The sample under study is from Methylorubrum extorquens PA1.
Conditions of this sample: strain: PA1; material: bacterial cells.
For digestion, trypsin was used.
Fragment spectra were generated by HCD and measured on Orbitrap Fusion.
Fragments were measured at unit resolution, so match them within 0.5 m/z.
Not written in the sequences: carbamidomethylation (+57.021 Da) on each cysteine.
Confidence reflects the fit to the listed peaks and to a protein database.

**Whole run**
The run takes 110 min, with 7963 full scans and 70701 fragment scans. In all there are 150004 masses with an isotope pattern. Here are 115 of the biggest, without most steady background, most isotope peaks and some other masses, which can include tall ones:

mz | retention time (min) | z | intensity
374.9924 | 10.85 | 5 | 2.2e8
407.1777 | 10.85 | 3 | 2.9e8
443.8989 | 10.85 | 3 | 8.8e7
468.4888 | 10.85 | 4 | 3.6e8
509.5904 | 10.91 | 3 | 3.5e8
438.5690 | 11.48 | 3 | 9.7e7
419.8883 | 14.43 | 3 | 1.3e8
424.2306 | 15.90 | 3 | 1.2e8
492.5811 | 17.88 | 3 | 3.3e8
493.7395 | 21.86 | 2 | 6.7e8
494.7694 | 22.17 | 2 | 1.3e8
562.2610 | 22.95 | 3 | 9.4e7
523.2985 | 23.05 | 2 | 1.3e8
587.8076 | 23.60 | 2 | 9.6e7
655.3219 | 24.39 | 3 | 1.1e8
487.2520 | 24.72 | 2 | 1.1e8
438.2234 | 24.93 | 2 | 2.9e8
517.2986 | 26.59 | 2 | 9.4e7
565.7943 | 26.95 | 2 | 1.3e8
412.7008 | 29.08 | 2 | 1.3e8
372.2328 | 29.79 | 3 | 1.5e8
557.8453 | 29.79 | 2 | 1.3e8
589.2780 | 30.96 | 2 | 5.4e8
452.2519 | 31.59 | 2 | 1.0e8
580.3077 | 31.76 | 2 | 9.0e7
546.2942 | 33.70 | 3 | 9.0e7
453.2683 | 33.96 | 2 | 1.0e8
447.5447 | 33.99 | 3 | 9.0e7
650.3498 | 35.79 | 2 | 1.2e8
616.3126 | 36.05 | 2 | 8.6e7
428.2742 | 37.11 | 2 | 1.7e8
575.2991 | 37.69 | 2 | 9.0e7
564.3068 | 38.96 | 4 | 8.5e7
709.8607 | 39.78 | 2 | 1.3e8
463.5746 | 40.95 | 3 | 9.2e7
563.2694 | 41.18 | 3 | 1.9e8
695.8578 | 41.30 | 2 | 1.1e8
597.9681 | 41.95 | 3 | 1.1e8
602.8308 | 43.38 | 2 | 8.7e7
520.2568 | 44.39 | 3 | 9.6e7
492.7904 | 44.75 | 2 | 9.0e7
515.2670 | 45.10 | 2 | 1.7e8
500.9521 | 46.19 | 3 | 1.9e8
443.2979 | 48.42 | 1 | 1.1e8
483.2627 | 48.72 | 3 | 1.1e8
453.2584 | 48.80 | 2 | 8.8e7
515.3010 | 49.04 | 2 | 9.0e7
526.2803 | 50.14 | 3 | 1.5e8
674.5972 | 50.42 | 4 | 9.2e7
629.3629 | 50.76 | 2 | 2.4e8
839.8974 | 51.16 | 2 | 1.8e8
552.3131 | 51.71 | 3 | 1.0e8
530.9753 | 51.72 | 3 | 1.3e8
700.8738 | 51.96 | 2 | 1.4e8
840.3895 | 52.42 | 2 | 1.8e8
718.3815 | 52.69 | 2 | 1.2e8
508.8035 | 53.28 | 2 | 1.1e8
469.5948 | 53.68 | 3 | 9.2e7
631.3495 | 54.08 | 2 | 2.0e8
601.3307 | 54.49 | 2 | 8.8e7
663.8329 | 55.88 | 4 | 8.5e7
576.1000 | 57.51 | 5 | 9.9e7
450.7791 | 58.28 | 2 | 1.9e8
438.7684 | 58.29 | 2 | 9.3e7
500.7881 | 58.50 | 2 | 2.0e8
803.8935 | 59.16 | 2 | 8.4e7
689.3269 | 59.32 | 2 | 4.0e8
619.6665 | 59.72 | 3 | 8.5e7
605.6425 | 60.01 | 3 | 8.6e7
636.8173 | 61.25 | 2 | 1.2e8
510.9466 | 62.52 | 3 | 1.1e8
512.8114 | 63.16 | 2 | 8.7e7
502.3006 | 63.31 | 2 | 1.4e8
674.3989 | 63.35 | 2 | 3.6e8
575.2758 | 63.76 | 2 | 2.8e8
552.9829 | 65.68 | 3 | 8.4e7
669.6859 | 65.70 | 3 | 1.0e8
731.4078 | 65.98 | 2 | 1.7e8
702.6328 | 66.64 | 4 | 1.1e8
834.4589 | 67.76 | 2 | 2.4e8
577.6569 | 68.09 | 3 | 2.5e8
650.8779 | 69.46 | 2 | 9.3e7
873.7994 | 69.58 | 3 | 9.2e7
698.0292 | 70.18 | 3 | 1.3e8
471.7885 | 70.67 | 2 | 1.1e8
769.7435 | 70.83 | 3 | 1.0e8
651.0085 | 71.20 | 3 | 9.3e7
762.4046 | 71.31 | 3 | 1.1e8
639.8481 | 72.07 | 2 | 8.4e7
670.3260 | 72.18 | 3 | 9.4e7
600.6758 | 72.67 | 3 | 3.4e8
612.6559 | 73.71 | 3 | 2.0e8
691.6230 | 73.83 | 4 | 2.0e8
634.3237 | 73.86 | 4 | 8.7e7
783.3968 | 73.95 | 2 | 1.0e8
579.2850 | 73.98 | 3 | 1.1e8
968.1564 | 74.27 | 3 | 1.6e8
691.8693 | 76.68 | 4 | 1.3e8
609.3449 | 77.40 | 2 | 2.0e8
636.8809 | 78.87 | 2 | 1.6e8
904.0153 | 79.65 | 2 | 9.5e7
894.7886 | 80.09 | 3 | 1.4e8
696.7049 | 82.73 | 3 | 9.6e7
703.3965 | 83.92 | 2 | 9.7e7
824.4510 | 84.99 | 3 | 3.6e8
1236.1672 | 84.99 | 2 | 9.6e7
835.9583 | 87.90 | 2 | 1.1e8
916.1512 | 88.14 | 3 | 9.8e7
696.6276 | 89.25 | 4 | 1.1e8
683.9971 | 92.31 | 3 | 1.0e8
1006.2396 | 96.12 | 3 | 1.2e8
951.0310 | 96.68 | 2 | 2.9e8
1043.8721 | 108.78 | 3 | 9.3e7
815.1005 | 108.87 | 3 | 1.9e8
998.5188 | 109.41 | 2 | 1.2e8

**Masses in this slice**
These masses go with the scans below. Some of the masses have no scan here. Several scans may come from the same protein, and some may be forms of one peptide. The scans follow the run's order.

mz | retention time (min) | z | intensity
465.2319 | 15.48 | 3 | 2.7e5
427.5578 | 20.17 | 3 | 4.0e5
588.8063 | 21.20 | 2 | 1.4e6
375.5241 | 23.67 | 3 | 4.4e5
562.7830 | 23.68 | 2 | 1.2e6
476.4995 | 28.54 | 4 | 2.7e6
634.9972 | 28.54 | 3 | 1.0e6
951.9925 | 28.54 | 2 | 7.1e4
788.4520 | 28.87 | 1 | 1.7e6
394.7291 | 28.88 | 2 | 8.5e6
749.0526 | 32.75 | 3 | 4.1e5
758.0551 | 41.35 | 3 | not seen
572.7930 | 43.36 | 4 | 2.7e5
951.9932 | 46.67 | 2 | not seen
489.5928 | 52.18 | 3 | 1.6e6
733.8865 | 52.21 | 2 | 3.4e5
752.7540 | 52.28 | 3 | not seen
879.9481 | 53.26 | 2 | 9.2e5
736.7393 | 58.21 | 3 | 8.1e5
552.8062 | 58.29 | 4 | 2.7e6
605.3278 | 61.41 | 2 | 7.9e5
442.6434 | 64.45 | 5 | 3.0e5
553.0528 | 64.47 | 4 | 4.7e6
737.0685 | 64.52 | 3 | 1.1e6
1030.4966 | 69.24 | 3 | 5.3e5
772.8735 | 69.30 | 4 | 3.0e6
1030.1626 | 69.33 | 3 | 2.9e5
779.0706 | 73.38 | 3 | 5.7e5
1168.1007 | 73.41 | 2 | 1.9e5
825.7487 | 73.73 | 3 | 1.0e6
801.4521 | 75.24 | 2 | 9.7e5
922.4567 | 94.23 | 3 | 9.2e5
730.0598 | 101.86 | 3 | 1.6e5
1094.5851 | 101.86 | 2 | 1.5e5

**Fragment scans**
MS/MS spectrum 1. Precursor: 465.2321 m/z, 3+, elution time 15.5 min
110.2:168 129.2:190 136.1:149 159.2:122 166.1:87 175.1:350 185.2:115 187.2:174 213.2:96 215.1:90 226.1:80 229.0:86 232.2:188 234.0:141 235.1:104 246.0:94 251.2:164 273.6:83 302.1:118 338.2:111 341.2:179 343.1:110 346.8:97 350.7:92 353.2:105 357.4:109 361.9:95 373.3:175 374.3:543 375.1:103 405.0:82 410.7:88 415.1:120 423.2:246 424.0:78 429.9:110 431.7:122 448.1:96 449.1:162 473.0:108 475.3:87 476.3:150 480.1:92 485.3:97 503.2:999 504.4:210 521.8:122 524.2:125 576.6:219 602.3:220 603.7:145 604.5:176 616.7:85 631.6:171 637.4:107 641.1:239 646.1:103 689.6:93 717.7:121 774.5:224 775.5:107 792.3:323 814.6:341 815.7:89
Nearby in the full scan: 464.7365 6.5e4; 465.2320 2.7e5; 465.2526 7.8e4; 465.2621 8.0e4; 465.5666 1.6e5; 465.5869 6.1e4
ID: LHPDQGGSVEGAAR (very high)
Source protein: DnaJ domain-containing protein (KEC54_27355, A0AAX3WHP4, Methylorubrum extorquens)
Interpreted peaks: 110.2 -> Imm-H | 175.1 -> y1 | 232.2 -> b4++ | 251.2 -> b2 | 353.2 -> b7++ | 374.3 -> y4 | 375.1 -> y4 isotope | 503.2 -> y5 | 504.4 -> y5 isotope | 524.2 -> y11++ | 602.3 -> y6 | 641.1 -> y13++ | 792.3 -> b8

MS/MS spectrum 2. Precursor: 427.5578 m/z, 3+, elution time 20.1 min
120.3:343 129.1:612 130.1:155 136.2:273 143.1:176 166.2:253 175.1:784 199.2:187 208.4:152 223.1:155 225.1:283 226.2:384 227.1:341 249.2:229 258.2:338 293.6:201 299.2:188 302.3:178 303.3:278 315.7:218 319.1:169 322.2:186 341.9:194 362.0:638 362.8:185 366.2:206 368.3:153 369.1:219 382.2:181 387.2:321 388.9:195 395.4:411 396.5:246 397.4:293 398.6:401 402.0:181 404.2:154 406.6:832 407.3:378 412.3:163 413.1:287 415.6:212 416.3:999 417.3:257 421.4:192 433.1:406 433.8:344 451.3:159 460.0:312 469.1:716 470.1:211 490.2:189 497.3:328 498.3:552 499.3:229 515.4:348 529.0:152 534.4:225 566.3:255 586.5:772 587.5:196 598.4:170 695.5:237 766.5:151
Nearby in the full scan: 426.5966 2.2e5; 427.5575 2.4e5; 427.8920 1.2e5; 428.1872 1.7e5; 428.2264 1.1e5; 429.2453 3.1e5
ID: SHEDPEAVLKR (very high)
Source protein: Diacylglycerol kinase (dmrA, A0A1S1P1D0, Methylorubrum extorquens)
Interpreted peaks: 175.1 -> y1 | 225.1 -> b2 | 258.2 -> y4++ | 303.3 -> y2 | 398.6 -> y10+++ | 406.6 -> y7++ | 416.3 -> y3 | 417.3 -> y3 isotope | 433.1 -> b8++ | 469.1 -> b4 | 470.1 -> b4 isotope | 515.4 -> y4 | 529.0 -> y9++ | 566.3 -> b5 | 586.5 -> y5 | 587.5 -> y5 isotope

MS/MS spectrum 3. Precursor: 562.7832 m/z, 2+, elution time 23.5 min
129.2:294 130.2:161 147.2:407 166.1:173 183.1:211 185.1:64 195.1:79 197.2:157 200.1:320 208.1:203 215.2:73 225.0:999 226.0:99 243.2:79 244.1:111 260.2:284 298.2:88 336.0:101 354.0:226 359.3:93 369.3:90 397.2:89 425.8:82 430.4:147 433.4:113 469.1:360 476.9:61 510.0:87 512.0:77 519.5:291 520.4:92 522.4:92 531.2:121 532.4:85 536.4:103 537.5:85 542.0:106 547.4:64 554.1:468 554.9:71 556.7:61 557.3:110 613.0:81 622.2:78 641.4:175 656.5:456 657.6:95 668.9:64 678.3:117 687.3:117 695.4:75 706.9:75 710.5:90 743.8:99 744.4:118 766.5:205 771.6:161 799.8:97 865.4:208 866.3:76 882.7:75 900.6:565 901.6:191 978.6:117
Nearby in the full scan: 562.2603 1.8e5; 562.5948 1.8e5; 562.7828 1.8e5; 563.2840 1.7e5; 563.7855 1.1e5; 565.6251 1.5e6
Compared with scan 2, the neutral mass is about 156.10 Da lighter. Shared peaks include scan 2's b2 and b4. Moved by the same mass: that scan's y2 to 147.2 (y1 here), y3 to 260.2 (y2 here), y4 to 359.3 (y3 here), y5 to 430.4 (y4 here).
ID: SHEDPEAVLK (very high)
Source protein: Diacylglycerol kinase (dmrA, A0A1S1P1D0, Methylorubrum extorquens)
Interpreted peaks: 129.2 -> y1-H2O | 147.2 -> y1 | 197.2 -> a2 | 225.0 -> b2 | 243.2 -> y2-NH3 | 260.2 -> y2 | 336.0 -> b3-H2O | 354.0 -> b3 | 359.3 -> y3 | 430.4 -> y4 | 469.1 -> b4 | 519.5 -> y9++ | 554.1 -> p-H2O++ | 656.5 -> y6 | 657.6 -> y6 isotope | 695.4 -> b6 | 766.5 -> b7 | 771.6 -> y7 | 865.4 -> b8 | 866.3 -> b8 isotope | 882.7 -> y8-H2O | 900.6 -> y8 | 901.6 -> y8 isotope | 978.6 -> b9

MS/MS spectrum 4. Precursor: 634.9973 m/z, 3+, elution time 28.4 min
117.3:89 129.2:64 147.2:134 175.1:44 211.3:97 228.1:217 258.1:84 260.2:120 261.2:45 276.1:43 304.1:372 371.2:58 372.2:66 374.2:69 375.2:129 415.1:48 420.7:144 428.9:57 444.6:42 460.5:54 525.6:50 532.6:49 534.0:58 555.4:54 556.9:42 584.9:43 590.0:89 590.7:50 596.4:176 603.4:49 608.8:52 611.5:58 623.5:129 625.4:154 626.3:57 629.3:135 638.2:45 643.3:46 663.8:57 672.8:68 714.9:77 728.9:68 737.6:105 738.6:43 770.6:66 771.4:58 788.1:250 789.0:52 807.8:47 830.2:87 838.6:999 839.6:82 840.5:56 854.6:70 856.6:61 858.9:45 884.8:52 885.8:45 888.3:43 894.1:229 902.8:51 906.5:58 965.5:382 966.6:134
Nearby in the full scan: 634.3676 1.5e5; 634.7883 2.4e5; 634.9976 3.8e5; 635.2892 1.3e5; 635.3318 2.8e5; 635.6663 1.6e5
ID: VQTTEEAAERSGLAALEK (very high)
Source protein: DUF1508 domain-containing protein (BK022_15025, A0A1S1P5Y1, Methylorubrum extorquens)
Interpreted peaks: 147.2 -> y1 | 228.1 -> b2 | 258.1 -> y2-H2O | 276.1 -> y2 | 371.2 -> y3-H2O | 372.2 -> y3-NH3 | 629.3 -> p-H2O+++ | 672.8 -> y13++ | 737.6 -> y14++ | 788.1 -> y15++ or y8 | 830.2 -> b8 | 838.6 -> y16++

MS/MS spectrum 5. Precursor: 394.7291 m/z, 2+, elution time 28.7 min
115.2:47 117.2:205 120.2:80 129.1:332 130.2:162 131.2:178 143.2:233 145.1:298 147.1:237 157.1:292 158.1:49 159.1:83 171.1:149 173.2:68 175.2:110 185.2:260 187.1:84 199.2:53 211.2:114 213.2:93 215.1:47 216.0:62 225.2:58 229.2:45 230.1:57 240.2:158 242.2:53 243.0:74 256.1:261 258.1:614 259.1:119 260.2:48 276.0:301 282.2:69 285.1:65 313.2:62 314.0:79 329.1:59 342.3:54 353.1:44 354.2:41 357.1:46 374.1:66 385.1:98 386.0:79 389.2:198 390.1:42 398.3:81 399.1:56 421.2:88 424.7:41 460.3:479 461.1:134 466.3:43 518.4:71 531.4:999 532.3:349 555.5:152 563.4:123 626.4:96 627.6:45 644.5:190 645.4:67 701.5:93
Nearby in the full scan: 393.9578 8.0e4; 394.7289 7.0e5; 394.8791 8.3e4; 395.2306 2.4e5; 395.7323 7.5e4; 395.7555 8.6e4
ID: SGLAALEK (very high)
Source protein: DUF1508 domain-containing protein (BK022_15025, A0A1S1P5Y1, Methylorubrum extorquens)
Interpreted peaks: 129.1 -> y1-H2O | 145.1 -> b2 | 147.1 -> y1 | 230.1 -> a3 | 240.2 -> b3-H2O | 258.1 -> b3 | 276.0 -> y2 | 329.1 -> b4 | 389.2 -> y3 | 390.1 -> y3 isotope | 460.3 -> y4 | 461.1 -> y4 isotope | 531.4 -> y5 | 532.3 -> y5 isotope | 626.4 -> y6-H2O | 644.5 -> y6 | 645.4 -> y6 isotope | 701.5 -> y7

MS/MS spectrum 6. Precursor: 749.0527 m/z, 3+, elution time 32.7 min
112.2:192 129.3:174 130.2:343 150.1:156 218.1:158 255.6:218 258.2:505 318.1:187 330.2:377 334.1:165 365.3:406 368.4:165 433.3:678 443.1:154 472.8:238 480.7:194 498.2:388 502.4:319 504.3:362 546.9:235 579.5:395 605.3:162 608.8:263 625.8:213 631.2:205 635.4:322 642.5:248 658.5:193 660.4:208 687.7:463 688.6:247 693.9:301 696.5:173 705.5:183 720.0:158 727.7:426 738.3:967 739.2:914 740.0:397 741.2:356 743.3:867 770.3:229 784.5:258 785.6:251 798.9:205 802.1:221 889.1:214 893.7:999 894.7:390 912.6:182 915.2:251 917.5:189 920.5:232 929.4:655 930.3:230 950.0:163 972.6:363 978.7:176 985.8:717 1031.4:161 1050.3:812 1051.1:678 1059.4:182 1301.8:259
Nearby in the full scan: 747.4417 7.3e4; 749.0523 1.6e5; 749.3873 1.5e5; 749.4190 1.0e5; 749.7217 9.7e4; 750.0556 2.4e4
ID: ADRVQTTEEAAERSGLAALEK (high)
Source protein: DUF1508 domain-containing protein (BK022_15025, A0A1S1P5Y1, Methylorubrum extorquens)
Interpreted peaks: 472.8 -> y9++ | 608.8 -> y12++ | 635.4 -> y18+++ | 642.5 -> b12-H2O++ | 743.3 -> p-H2O+++ | 893.7 -> b17++ | 929.4 -> b18++ | 985.8 -> b19++ | 1050.3 -> b20++

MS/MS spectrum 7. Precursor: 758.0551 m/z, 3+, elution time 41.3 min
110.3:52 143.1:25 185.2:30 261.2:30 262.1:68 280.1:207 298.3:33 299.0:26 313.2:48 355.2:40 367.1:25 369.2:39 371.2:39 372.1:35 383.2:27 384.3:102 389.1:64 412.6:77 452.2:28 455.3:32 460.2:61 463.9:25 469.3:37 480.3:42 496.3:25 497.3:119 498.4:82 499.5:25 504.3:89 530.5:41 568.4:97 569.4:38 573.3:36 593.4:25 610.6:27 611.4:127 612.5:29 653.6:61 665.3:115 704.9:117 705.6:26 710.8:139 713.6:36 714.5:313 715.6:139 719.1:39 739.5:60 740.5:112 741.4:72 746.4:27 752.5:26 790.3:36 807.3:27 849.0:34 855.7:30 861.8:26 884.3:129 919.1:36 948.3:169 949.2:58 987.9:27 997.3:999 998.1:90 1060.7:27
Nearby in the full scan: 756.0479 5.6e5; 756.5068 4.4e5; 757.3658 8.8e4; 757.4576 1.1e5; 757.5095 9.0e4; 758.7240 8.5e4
ID: AAHPEGSVSMPGVVEPVERPAR (high)
Source protein: Peptide deformylase-like (KEC54_22255, A0AAX3WCA0, Methylorubrum extorquens)
Interpreted peaks: 143.1 -> b2 | 262.1 -> b3-H2O | 280.1 -> b3 | 653.6 -> y12++ | 665.3 -> y19+++ | 704.9 -> y20-H2O+++ | 710.8 -> y20+++ | 719.1 -> y13++ | 855.7 -> y16++ | 884.3 -> y17++ | 948.3 -> y18++ | 997.3 -> y19++

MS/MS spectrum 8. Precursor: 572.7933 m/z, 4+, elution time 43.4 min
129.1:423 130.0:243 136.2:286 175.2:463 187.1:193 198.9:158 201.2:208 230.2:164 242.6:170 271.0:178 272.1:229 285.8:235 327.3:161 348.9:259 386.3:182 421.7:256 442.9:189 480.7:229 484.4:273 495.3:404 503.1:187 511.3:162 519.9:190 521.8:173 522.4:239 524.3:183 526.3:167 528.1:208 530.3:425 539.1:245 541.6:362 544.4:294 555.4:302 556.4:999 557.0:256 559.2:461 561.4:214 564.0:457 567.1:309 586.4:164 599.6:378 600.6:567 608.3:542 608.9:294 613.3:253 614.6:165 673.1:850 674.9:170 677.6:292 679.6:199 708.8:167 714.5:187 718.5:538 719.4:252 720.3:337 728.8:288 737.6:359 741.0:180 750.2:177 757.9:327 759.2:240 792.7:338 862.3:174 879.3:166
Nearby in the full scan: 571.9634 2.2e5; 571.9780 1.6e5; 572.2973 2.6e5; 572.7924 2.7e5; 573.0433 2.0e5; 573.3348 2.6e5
ID: [+43.0058]-ADRVQTTEEAAERSGLAALEK (very low)
Source protein: DUF1508 domain-containing protein (BK022_15025, A0A1S1P5Y1, Methylorubrum extorquens), if the peptide is right
Interpreted peaks: 129.1 -> y1-H2O | 230.2 -> b2 | 386.3 -> b3 | 530.3 -> b14+++ | 608.3 -> y12++ or b11++ | 613.3 -> b5 | 673.1 -> y13++ or b12++ | 714.5 -> b6 | 737.6 -> y14++ | 879.3 -> b16++

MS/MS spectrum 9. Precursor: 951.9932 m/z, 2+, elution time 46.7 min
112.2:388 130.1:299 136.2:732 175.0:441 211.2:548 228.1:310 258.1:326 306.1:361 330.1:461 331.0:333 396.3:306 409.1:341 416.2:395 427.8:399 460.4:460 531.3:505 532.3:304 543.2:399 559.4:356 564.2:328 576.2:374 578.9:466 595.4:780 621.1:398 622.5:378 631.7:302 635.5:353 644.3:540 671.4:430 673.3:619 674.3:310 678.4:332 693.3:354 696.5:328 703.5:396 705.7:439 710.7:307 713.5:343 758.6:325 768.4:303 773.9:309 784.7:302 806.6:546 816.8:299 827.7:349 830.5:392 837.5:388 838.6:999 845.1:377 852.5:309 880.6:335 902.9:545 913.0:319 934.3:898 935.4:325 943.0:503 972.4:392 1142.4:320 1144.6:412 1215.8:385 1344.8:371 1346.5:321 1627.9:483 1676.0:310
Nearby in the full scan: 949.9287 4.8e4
Same neutral mass as scan 4, at another charge, but 18 min later. Recurring here: that scan's b2, b8 and y16++.
ID: VQTTEEAAERSGLAALEK (very high)
Source protein: DUF1508 domain-containing protein (BK022_15025, A0A1S1P5Y1, Methylorubrum extorquens)
Interpreted peaks: 130.1 -> y1-NH3 | 211.2 -> b2-NH3 | 228.1 -> b2 | 460.4 -> y4 | 531.3 -> y5 | 559.4 -> b5 | 644.3 -> y6 | 830.5 -> b8 | 838.6 -> y16++ | 943.0 -> p-H2O++ | 1144.6 -> y11 | 1215.8 -> y12 | 1344.8 -> y13 | 1627.9 -> b16 | 1676.0 -> y16

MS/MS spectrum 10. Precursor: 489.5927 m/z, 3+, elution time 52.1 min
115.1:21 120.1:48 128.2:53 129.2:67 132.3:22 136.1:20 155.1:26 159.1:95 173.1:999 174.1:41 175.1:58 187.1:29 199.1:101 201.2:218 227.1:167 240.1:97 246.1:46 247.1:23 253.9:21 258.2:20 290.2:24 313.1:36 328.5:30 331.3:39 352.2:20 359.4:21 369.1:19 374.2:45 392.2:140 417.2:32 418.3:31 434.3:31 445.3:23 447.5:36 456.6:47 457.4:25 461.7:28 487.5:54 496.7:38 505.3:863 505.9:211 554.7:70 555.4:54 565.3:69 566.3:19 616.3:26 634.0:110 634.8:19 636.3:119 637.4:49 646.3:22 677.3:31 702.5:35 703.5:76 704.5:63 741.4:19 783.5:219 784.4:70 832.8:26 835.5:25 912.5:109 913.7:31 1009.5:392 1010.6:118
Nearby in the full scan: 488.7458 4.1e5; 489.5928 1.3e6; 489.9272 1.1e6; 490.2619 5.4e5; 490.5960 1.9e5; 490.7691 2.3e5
ID: TVASVPEFAFKDR (very high)
Source protein: Diacylglycerol kinase (dmrA, A0A1S1P1D0, Methylorubrum extorquens)
Interpreted peaks: 120.1 -> Imm-F | 173.1 -> a2 | 175.1 -> y1 | 201.2 -> b2 | 290.2 -> y2 | 359.4 -> b4 | 392.2 -> y6++ | 505.3 -> y8++ | 554.7 -> y9++ | 555.4 -> b6 | 565.3 -> y4 | 566.3 -> y4 isotope | 634.0 -> y11++ | 636.3 -> y5 | 637.4 -> y5 isotope | 783.5 -> y6 | 784.4 -> y6 isotope | 912.5 -> y7 | 913.7 -> y7 isotope | 1009.5 -> y8 | 1010.6 -> y8 isotope

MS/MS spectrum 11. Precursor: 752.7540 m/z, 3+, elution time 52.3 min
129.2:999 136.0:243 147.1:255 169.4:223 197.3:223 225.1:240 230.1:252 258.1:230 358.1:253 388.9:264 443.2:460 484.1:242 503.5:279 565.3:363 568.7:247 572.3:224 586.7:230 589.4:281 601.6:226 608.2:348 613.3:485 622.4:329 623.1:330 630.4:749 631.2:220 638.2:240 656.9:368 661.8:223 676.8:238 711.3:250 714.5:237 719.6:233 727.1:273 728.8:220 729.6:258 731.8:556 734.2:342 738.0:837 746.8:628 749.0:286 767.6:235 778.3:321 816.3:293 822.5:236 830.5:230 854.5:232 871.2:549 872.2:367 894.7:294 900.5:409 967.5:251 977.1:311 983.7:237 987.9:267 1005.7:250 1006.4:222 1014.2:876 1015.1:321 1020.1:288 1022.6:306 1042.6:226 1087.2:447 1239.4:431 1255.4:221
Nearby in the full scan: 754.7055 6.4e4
ID: TKGEVTLTDNTLKLEGLPAQK (high)
Source protein: Transmembrane protein (BK022_20475, A0A1S1P0Q9, Methylorubrum extorquens)
Interpreted peaks: 129.2 -> y1-H2O | 147.1 -> y1 | 230.1 -> b2 | 258.1 -> b5++ or y2-NH3 | 443.2 -> y4 | 613.3 -> y6 | 656.9 -> y12++ | 711.3 -> b7-H2O | 729.6 -> b7 | 746.8 -> p-H2O+++ | 749.0 -> b14-H2O++ | 822.5 -> b15++ | 830.5 -> b8 | 871.2 -> y16++ | 983.7 -> y9 | 1014.2 -> y19++

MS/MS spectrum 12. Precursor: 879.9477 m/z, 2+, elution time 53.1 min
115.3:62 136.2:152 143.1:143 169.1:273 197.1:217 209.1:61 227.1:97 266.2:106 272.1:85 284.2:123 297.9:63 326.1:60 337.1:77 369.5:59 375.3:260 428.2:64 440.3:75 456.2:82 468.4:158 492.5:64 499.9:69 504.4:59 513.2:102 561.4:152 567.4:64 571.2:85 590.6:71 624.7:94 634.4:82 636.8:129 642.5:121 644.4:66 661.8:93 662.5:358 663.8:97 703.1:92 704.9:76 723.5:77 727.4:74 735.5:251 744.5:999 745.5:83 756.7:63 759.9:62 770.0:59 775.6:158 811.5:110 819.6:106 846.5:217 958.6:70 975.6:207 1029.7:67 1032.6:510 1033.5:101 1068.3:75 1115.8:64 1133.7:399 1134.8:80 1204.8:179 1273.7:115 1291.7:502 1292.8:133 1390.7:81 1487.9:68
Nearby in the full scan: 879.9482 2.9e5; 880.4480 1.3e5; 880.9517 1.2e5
ID: AAEPVSATGEALTGESLR (very high)
Source protein: Peptide deformylase-like (KEC54_22255, A0AAX3WCA0, Methylorubrum extorquens)
Interpreted peaks: 115.3 -> a2 | 143.1 -> b2 | 272.1 -> b3 | 369.5 -> b4 | 375.3 -> y3 | 440.3 -> a5 | 468.4 -> b5 | 504.4 -> y4 | 561.4 -> y5 | 567.4 -> y11++ | 644.4 -> y6-H2O | 662.5 -> y6 | 727.4 -> b8 | 735.5 -> y15-H2O++ | 744.5 -> y15++ | 775.6 -> y7 | 846.5 -> y8 | 958.6 -> y9-NH3 | 975.6 -> y9 | 1032.6 -> y10 | 1033.5 -> y10 isotope | 1115.8 -> y11-H2O | 1133.7 -> y11 | 1134.8 -> y11 isotope | 1204.8 -> y12 | 1273.7 -> y13-H2O | 1291.7 -> y13 | 1292.8 -> y13 isotope | 1390.7 -> y14 | 1487.9 -> y15

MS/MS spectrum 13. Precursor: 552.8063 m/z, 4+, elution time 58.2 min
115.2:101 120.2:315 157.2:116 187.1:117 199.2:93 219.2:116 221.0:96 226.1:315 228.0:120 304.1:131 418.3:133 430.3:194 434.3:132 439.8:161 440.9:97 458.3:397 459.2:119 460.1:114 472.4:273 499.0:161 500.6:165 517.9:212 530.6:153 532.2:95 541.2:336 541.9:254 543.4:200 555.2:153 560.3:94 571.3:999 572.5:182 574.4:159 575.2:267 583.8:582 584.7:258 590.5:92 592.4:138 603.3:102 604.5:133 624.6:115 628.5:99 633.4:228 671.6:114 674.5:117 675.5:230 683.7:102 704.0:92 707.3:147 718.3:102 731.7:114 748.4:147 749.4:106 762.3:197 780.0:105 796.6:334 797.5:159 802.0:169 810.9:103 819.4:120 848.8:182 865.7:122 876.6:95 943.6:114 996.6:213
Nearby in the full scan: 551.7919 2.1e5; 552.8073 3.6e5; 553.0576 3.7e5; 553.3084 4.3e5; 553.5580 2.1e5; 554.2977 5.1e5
ID: RSTILPQFVGITFGVHNGHK (very high)
Source protein: Small ribosomal subunit protein uS19 (rpsS, A9W4Q5, Methylorubrum extorquens)
Interpreted peaks: 120.2 -> Imm-F | 226.1 -> b2-H2O | 458.3 -> b4 | 459.2 -> b4 isotope | 472.4 -> b8++ | 499.0 -> y9++ | 555.2 -> y10++ | 571.3 -> b5 | 572.5 -> b5 isotope | 574.4 -> y5-H2O | 583.8 -> y11++ | 592.4 -> y5 | 633.4 -> y12++ | 707.3 -> y13++ | 748.4 -> y7 | 796.6 -> b7 | 797.5 -> b7 isotope | 819.4 -> y15++ | 943.6 -> b8 | 996.6 -> y9

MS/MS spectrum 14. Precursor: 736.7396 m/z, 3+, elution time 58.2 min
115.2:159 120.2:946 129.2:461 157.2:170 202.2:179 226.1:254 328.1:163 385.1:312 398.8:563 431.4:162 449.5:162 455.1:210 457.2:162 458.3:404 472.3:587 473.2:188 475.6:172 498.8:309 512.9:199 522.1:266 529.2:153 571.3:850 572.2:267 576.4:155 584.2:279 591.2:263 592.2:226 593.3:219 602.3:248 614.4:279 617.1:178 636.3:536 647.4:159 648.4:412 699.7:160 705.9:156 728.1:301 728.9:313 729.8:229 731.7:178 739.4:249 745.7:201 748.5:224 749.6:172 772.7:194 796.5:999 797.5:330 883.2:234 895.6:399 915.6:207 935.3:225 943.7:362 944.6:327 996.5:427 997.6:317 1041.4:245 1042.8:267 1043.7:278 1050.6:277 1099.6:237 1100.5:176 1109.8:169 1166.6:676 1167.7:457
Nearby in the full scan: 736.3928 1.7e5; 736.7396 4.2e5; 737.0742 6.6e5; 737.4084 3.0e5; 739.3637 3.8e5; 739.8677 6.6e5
Same neutral mass as scan 13, at another charge and at about the same time. The peaks in common include scan 13's b5, b7, b8, b8++, y7, y9, y9++ and y11++.
ID: RSTILPQFVGITFGVHNGHK (very high)
Source protein: Small ribosomal subunit protein uS19 (rpsS, A9W4Q5, Methylorubrum extorquens)
Interpreted peaks: 120.2 -> Imm-F | 129.2 -> a1 or y1-H2O | 226.1 -> b2-H2O | 398.8 -> b7++ | 455.1 -> y4 | 458.3 -> b4 | 472.3 -> b8++ | 498.8 -> y9++ | 522.1 -> b9++ | 571.3 -> b5 | 572.2 -> b5 isotope | 584.2 -> y11++ | 648.4 -> b12-H2O++ | 748.5 -> y7 | 796.5 -> b7 | 797.5 -> b7 isotope | 895.6 -> y8 | 915.6 -> a8 | 943.7 -> b8 | 996.5 -> y9 | 997.6 -> y9 isotope | 1042.8 -> b9 | 1099.6 -> b10 | 1100.5 -> b10 isotope | 1109.8 -> y10 | 1166.6 -> y11 | 1167.7 -> y11 isotope

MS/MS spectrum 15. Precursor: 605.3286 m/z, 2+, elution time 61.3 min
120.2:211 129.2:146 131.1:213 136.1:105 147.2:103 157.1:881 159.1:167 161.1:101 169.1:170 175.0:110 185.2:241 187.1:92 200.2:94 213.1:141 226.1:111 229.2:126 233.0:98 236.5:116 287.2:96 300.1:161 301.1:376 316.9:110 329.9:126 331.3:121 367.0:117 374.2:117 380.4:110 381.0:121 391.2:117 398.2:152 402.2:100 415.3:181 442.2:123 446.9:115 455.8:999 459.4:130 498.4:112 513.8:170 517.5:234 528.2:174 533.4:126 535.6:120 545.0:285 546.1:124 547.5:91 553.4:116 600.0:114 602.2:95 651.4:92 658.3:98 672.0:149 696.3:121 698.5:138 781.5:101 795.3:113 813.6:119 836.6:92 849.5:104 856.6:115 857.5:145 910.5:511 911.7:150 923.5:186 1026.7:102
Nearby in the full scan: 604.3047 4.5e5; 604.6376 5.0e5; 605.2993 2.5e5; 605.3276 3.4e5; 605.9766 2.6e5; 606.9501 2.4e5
ID: ALDPDGLLNPGK (very high)
Source protein: FAD-binding oxidoreductase (KEC54_00880, A0AAX3WFI2, Methylorubrum extorquens)
Interpreted peaks: 129.2 -> y1-H2O | 147.2 -> y1 | 157.1 -> a2 | 185.2 -> b2 | 187.1 -> y2-NH3 | 300.1 -> b3 | 301.1 -> y3 | 398.2 -> y4-NH3 or y8-H2O++ | 415.3 -> y4 | 455.8 -> y9++ | 528.2 -> y5 | 698.5 -> y7 | 795.3 -> b8 | 813.6 -> y8 | 910.5 -> y9 | 911.7 -> y9 isotope

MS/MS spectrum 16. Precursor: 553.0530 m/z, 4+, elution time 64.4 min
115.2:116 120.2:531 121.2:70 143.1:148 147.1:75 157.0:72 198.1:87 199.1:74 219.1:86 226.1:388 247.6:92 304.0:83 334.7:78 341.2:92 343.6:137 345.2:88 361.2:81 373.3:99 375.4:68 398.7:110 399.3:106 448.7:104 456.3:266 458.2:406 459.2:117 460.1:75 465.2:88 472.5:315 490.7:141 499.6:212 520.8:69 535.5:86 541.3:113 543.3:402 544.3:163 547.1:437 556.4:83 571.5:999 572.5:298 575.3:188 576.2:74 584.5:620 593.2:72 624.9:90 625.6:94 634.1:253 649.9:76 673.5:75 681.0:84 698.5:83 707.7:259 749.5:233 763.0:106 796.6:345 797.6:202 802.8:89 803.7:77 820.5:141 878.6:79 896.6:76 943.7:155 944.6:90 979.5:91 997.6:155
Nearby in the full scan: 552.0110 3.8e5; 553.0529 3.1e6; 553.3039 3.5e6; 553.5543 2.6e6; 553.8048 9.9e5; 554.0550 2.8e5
Compared with scan 14, the neutral mass is about 0.99 Da heavier. The peaks in common include that scan's b5, b7, b8, b8++ and y11++.
ID: RSTILPQFVGITFGVHN[+0.9840]GHK (very high)
Source protein: Small ribosomal subunit protein uS19 (rpsS, A9W4Q5, Methylorubrum extorquens)
Interpreted peaks: 120.2 -> Imm-F | 147.1 -> y1 | 334.7 -> b6++ | 341.2 -> y3 | 345.2 -> b3 | 375.4 -> y7++ | 456.3 -> y4 | 472.5 -> b8++ | 547.1 -> y15+++ or y10-H2O++ | 571.5 -> b5 | 572.5 -> b5 isotope | 584.5 -> y11++ | 593.2 -> y5 | 634.1 -> y12++ | 707.7 -> y13++ | 749.5 -> y7 | 796.6 -> b7 | 797.6 -> b7 isotope | 878.6 -> y8-H2O | 896.6 -> y8 | 943.7 -> b8 | 944.6 -> b8 isotope | 979.5 -> y9-H2O | 997.6 -> y9

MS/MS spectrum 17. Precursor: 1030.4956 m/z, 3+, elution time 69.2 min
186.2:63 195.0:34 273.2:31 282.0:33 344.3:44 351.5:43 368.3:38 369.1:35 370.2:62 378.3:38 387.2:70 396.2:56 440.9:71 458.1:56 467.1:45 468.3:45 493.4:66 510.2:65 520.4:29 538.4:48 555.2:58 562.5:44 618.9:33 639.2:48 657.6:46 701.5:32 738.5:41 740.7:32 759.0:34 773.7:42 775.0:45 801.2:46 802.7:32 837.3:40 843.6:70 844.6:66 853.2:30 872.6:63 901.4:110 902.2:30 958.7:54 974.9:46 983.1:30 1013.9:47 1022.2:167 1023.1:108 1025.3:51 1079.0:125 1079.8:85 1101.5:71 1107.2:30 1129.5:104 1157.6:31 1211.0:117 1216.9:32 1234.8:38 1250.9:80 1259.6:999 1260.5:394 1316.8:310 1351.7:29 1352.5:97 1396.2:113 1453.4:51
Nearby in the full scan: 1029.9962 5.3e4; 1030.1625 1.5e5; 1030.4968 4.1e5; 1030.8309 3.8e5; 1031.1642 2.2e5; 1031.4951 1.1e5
ID: ANNSANPYTLEIEACERPAGHFTWAIR at M+1 (high)
Source protein: DUF1508 domain-containing protein (BK022_15025, A0A1S1P5Y1, Methylorubrum extorquens)
Interpreted peaks: 186.2 -> b2 | 273.2 -> y4++ | 282.0 -> b3-H2O | 370.2 -> b4-NH3 | 387.2 -> b4 | 458.1 -> b5 | 555.2 -> b6-NH3 | 901.4 -> y15++ or y23+++ | 1022.2 -> y17++ | 1079.0 -> y18++ | 1129.5 -> y19++ | 1157.6 -> b11-H2O | 1211.0 -> y20++ | 1250.9 -> y21-NH3++ | 1259.6 -> y21++ | 1351.7 -> y23++

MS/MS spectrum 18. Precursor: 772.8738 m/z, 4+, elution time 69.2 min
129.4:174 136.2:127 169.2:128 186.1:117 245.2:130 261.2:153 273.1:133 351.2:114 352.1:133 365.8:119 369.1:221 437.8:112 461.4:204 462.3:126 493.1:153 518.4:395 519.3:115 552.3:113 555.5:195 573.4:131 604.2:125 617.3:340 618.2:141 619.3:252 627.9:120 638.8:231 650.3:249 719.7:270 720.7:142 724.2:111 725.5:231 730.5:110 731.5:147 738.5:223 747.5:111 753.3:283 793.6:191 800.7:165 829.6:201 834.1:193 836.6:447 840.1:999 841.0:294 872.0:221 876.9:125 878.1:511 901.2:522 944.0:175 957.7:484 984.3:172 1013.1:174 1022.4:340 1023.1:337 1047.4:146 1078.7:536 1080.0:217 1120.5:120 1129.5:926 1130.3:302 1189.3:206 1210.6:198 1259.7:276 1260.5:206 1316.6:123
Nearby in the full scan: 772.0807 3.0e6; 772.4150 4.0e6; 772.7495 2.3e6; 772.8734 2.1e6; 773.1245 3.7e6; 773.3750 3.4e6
ID: ANNSANPYTLEIEACERPAGHFTWAIR (very high)
Source protein: DUF1508 domain-containing protein (BK022_15025, A0A1S1P5Y1, Methylorubrum extorquens)
Interpreted peaks: 136.2 -> Imm-Y | 186.1 -> b2 | 273.1 -> y4++ | 369.1 -> b4-H2O | 638.8 -> y16+++ | 753.3 -> y19+++ | 793.6 -> y6 | 836.6 -> y14++ | 840.1 -> y21+++ | 878.1 -> y22+++ | 901.2 -> y15++ | 957.7 -> y16++ | 1013.1 -> y17-H2O++ | 1022.4 -> y17++ | 1078.7 -> y18++ | 1080.0 -> b20++ | 1129.5 -> y19++ | 1210.6 -> y20++ | 1316.6 -> y22++

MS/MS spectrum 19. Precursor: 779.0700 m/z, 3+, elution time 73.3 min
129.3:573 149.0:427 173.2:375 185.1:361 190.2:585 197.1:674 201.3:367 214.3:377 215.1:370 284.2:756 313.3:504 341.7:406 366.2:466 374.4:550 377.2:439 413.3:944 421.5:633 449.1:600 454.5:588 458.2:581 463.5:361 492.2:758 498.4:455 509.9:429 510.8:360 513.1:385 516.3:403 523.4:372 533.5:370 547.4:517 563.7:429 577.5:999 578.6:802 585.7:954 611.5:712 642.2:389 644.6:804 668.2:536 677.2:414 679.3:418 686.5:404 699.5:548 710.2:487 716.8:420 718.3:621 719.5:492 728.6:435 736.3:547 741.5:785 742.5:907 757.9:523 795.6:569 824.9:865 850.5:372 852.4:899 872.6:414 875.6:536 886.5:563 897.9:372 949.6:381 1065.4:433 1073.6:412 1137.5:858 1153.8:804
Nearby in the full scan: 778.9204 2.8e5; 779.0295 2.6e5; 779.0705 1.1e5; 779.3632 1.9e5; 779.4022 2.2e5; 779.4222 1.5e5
ID: AQLGTDAAPASQAPVNTTFTVFK (high)
Source protein: Transmembrane protein (BK022_20475, A0A1S1P0Q9, Methylorubrum extorquens)
Interpreted peaks: 313.3 -> b3 | 492.2 -> b11++ | 677.2 -> y12++ | 728.6 -> b8 | 742.5 -> y6 | 875.6 -> y17++ | 1153.8 -> y10

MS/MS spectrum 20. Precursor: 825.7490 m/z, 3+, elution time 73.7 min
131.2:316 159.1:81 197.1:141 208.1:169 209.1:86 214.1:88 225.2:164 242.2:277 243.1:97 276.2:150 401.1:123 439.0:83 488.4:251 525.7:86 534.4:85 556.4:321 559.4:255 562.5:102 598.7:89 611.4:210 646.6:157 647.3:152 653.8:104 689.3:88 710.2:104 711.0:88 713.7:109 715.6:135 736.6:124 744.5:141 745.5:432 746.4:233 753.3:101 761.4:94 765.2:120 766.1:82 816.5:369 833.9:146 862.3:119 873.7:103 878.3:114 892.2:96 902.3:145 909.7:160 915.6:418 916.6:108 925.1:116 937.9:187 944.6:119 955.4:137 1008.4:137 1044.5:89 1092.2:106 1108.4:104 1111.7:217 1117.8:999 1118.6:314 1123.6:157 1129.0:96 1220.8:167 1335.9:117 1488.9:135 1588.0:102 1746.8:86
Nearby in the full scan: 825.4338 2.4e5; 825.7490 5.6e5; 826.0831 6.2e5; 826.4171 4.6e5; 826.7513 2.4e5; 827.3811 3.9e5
ID: LQPDEPHAVYVDPVVAWASPER (high)
Source protein: Peptide deformylase-like (KEC54_22255, A0AAX3WCA0, Methylorubrum extorquens)
Interpreted peaks: 159.1 -> Imm-W | 225.2 -> b2-NH3 | 242.2 -> b2 | 488.4 -> y4 | 556.4 -> y10++ | 559.4 -> y5 | 745.5 -> y6 | 746.4 -> y6 isotope | 816.5 -> y7 | 915.6 -> y8 | 916.6 -> y8 isotope | 1111.7 -> y10 | 1117.8 -> y20++ | 1488.9 -> y13 | 1588.0 -> y14

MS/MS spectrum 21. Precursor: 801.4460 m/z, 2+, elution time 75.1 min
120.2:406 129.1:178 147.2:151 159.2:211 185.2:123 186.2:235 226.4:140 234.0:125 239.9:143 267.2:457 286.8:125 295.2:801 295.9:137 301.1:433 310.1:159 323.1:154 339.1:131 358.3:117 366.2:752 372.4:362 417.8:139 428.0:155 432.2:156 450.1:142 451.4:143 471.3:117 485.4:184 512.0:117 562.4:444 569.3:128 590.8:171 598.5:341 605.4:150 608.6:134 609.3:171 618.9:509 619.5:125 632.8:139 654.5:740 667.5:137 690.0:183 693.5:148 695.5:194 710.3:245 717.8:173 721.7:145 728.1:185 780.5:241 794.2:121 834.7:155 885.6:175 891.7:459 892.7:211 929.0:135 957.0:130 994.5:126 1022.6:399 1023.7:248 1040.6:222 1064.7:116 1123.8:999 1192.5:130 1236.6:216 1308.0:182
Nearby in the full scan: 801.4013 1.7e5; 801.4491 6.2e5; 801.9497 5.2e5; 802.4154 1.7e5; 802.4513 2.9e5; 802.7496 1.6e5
ID: FFALTMGHVLIAGPK (very high)
Source protein: Diacylglycerol kinase (dmrA, A0A1S1P1D0, Methylorubrum extorquens)
Interpreted peaks: 129.1 -> y1-H2O | 147.2 -> y1 | 267.2 -> a2 | 295.2 -> b2 | 301.1 -> y3 | 366.2 -> b3 | 372.4 -> y4 | 417.8 -> y8++ | 451.4 -> a4 | 485.4 -> y5 | 512.0 -> y10++ | 562.4 -> y11++ or b5-H2O | 598.5 -> y6 | 618.9 -> y12++ | 654.5 -> y13++ | 693.5 -> b6-H2O | 728.1 -> y14++ | 834.7 -> y8 | 891.7 -> y9 | 892.7 -> y9 isotope | 1022.6 -> y10 | 1023.7 -> y10 isotope | 1123.8 -> y11 | 1308.0 -> y13

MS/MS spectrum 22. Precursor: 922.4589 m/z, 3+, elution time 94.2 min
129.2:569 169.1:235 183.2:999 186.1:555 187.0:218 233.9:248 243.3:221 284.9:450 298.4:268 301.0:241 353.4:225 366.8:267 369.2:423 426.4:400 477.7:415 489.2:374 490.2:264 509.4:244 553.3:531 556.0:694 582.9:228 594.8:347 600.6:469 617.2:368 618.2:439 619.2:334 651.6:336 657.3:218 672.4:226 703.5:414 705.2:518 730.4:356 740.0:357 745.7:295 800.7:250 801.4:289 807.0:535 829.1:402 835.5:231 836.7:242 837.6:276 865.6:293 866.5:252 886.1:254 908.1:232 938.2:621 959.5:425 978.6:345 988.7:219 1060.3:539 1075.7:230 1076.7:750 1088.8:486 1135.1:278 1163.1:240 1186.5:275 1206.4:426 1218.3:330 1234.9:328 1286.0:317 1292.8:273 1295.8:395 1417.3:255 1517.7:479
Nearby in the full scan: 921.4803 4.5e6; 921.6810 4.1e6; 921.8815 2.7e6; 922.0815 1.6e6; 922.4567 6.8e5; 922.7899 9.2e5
ID: GQLGLN[+0.9840]GHLPWEGNTDPLFVEDVTR (moderate); alternatively GQLGLNGHLPWEGN[+0.9840]TDPLFVEDVTR (very low)
Source protein: Diacylglycerol kinase (dmrA, A0A1S1P1D0, Methylorubrum extorquens), if the peptide is right
Interpreted peaks (best match): 169.1 -> b2-NH3 | 186.1 -> b2 | 703.5 -> y12++ | 865.6 -> y7 | 938.2 -> y16++ | 978.6 -> y8 | 988.7 -> b10 | 1075.7 -> y9

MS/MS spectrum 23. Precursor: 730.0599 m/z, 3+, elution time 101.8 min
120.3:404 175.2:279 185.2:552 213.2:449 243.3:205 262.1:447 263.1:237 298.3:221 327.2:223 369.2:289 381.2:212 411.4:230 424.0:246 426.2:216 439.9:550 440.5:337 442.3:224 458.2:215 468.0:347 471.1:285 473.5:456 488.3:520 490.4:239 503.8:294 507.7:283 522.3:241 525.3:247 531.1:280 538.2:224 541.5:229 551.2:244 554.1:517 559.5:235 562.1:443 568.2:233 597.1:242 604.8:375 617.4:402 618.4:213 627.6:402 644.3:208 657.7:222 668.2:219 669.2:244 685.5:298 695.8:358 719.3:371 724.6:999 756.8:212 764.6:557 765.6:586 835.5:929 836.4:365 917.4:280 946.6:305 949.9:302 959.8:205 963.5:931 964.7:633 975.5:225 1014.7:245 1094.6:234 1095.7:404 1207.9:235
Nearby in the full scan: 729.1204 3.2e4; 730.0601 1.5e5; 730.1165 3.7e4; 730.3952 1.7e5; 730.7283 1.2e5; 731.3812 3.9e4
ID: VLAAAQDGLGDTIQAFELISR (very high)
Source protein: FAD-binding oxidoreductase (KEC54_00880, A0AAX3WFI2, Methylorubrum extorquens)
Interpreted peaks: 120.3 -> Imm-F | 175.2 -> y1 | 185.2 -> a2 | 213.2 -> b2 | 262.1 -> y2 | 426.2 -> b5 | 439.9 -> b10-H2O++ | 488.3 -> y4 | 617.4 -> y5 | 618.4 -> y5 isotope | 764.6 -> y6 | 835.5 -> y7 | 836.4 -> y7 isotope | 917.4 -> y17++ | 963.5 -> y8 | 964.7 -> y8 isotope | 1094.6 -> b12-H2O

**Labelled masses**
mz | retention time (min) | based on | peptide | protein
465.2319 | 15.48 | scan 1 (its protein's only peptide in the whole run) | LHPDQGGSVEGAAR | DnaJ domain-containing protein (A0AAX3WHP4) (rests on one peptide)
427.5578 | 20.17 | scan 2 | SHEDPEAVLKR | dmrA
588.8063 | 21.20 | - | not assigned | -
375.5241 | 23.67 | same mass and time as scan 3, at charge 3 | SHEDPEAVLK | dmrA
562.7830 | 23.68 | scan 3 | SHEDPEAVLK | dmrA
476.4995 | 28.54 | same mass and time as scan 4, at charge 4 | VQTTEEAAERSGLAALEK | DUF1508 domain-containing protein (A0A1S1P5Y1)
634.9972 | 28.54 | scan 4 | VQTTEEAAERSGLAALEK | DUF1508 domain-containing protein (A0A1S1P5Y1)
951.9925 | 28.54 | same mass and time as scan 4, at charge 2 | VQTTEEAAERSGLAALEK | DUF1508 domain-containing protein (A0A1S1P5Y1)
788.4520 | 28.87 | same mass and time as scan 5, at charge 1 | SGLAALEK | DUF1508 domain-containing protein (A0A1S1P5Y1)
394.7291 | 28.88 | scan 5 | SGLAALEK | DUF1508 domain-containing protein (A0A1S1P5Y1)
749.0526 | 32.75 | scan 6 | ADRVQTTEEAAERSGLAALEK | DUF1508 domain-containing protein (A0A1S1P5Y1)
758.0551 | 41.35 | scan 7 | AAHPEGSVSMPGVVEPVERPAR | Peptide deformylase-like (A0AAX3WCA0)
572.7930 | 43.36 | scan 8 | [+43.0058]-ADRVQTTEEAAERSGLAALEK (only a guess) | DUF1508 domain-containing protein (A0A1S1P5Y1), if the peptide is right
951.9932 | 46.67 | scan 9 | VQTTEEAAERSGLAALEK | DUF1508 domain-containing protein (A0A1S1P5Y1)
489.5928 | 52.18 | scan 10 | TVASVPEFAFKDR | dmrA
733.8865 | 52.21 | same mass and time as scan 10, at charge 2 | TVASVPEFAFKDR | dmrA
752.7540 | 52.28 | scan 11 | TKGEVTLTDNTLKLEGLPAQK | Transmembrane protein (A0A1S1P0Q9)
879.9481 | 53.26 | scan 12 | AAEPVSATGEALTGESLR | Peptide deformylase-like (A0AAX3WCA0)
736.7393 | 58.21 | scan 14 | RSTILPQFVGITFGVHNGHK | rpsS
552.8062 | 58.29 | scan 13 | RSTILPQFVGITFGVHNGHK | rpsS
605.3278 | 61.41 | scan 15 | ALDPDGLLNPGK | FAD-binding oxidoreductase (A0AAX3WFI2)
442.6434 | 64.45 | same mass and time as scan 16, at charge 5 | RSTILPQFVGITFGVHN[+0.9840]GHK | rpsS
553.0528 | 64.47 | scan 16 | RSTILPQFVGITFGVHN[+0.9840]GHK | rpsS
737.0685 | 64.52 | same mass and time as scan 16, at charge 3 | RSTILPQFVGITFGVHN[+0.9840]GHK | rpsS
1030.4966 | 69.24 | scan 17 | ANNSANPYTLEIEACERPAGHFTWAIR at M+1 | DUF1508 domain-containing protein (A0A1S1P5Y1)
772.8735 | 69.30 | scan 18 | ANNSANPYTLEIEACERPAGHFTWAIR | DUF1508 domain-containing protein (A0A1S1P5Y1)
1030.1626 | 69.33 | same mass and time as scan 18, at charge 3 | ANNSANPYTLEIEACERPAGHFTWAIR | DUF1508 domain-containing protein (A0A1S1P5Y1)
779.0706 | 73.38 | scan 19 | AQLGTDAAPASQAPVNTTFTVFK | Transmembrane protein (A0A1S1P0Q9)
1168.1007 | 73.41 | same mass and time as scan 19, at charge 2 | AQLGTDAAPASQAPVNTTFTVFK | Transmembrane protein (A0A1S1P0Q9)
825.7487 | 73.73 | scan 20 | LQPDEPHAVYVDPVVAWASPER | Peptide deformylase-like (A0AAX3WCA0)
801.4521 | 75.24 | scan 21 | FFALTMGHVLIAGPK | dmrA
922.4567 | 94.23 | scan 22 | GQLGLN[+0.9840]GHLPWEGNTDPLFVEDVTR (uncertain) | dmrA, if the peptide is right
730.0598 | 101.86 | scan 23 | VLAAAQDGLGDTIQAFELISR | FAD-binding oxidoreductase (A0AAX3WFI2)
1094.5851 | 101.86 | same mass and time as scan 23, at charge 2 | VLAAAQDGLGDTIQAFELISR | FAD-binding oxidoreductase (A0AAX3WFI2)

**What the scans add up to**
- Scans 2, 3, 10 and 21: 4 peptides of Diacylglycerol kinase (dmrA, A0A1S1P1D0, Methylorubrum extorquens). These scans cover residues 39-66 and 73-83 of its 135 residues. Scan 22 may belong here too.
- Scans 4, 5, 6, 9, 17 and 18: 4 peptides of DUF1508 domain-containing protein (BK022_15025, A0A1S1P5Y1, Methylorubrum extorquens). These scans cover residues 2-28 and 37-57 of its 64 residues. Scan 8 may belong here too.
- Scans 7, 12 and 20: 3 peptides of Peptide deformylase-like (KEC54_22255, A0AAX3WCA0, Methylorubrum extorquens). These scans cover residues 17-34 and 68-111 of its 176 residues.
- Scans 11 and 19: 2 peptides of Transmembrane protein (BK022_20475, A0A1S1P0Q9, Methylorubrum extorquens). These scans cover residues 87-107 and 117-139 of its 217 residues.
- Scans 15 and 23: 2 peptides of FAD-binding oxidoreductase (KEC54_00880, A0AAX3WFI2, Methylorubrum extorquens). These scans cover residues 242-262 and 450-461 of its 465 residues.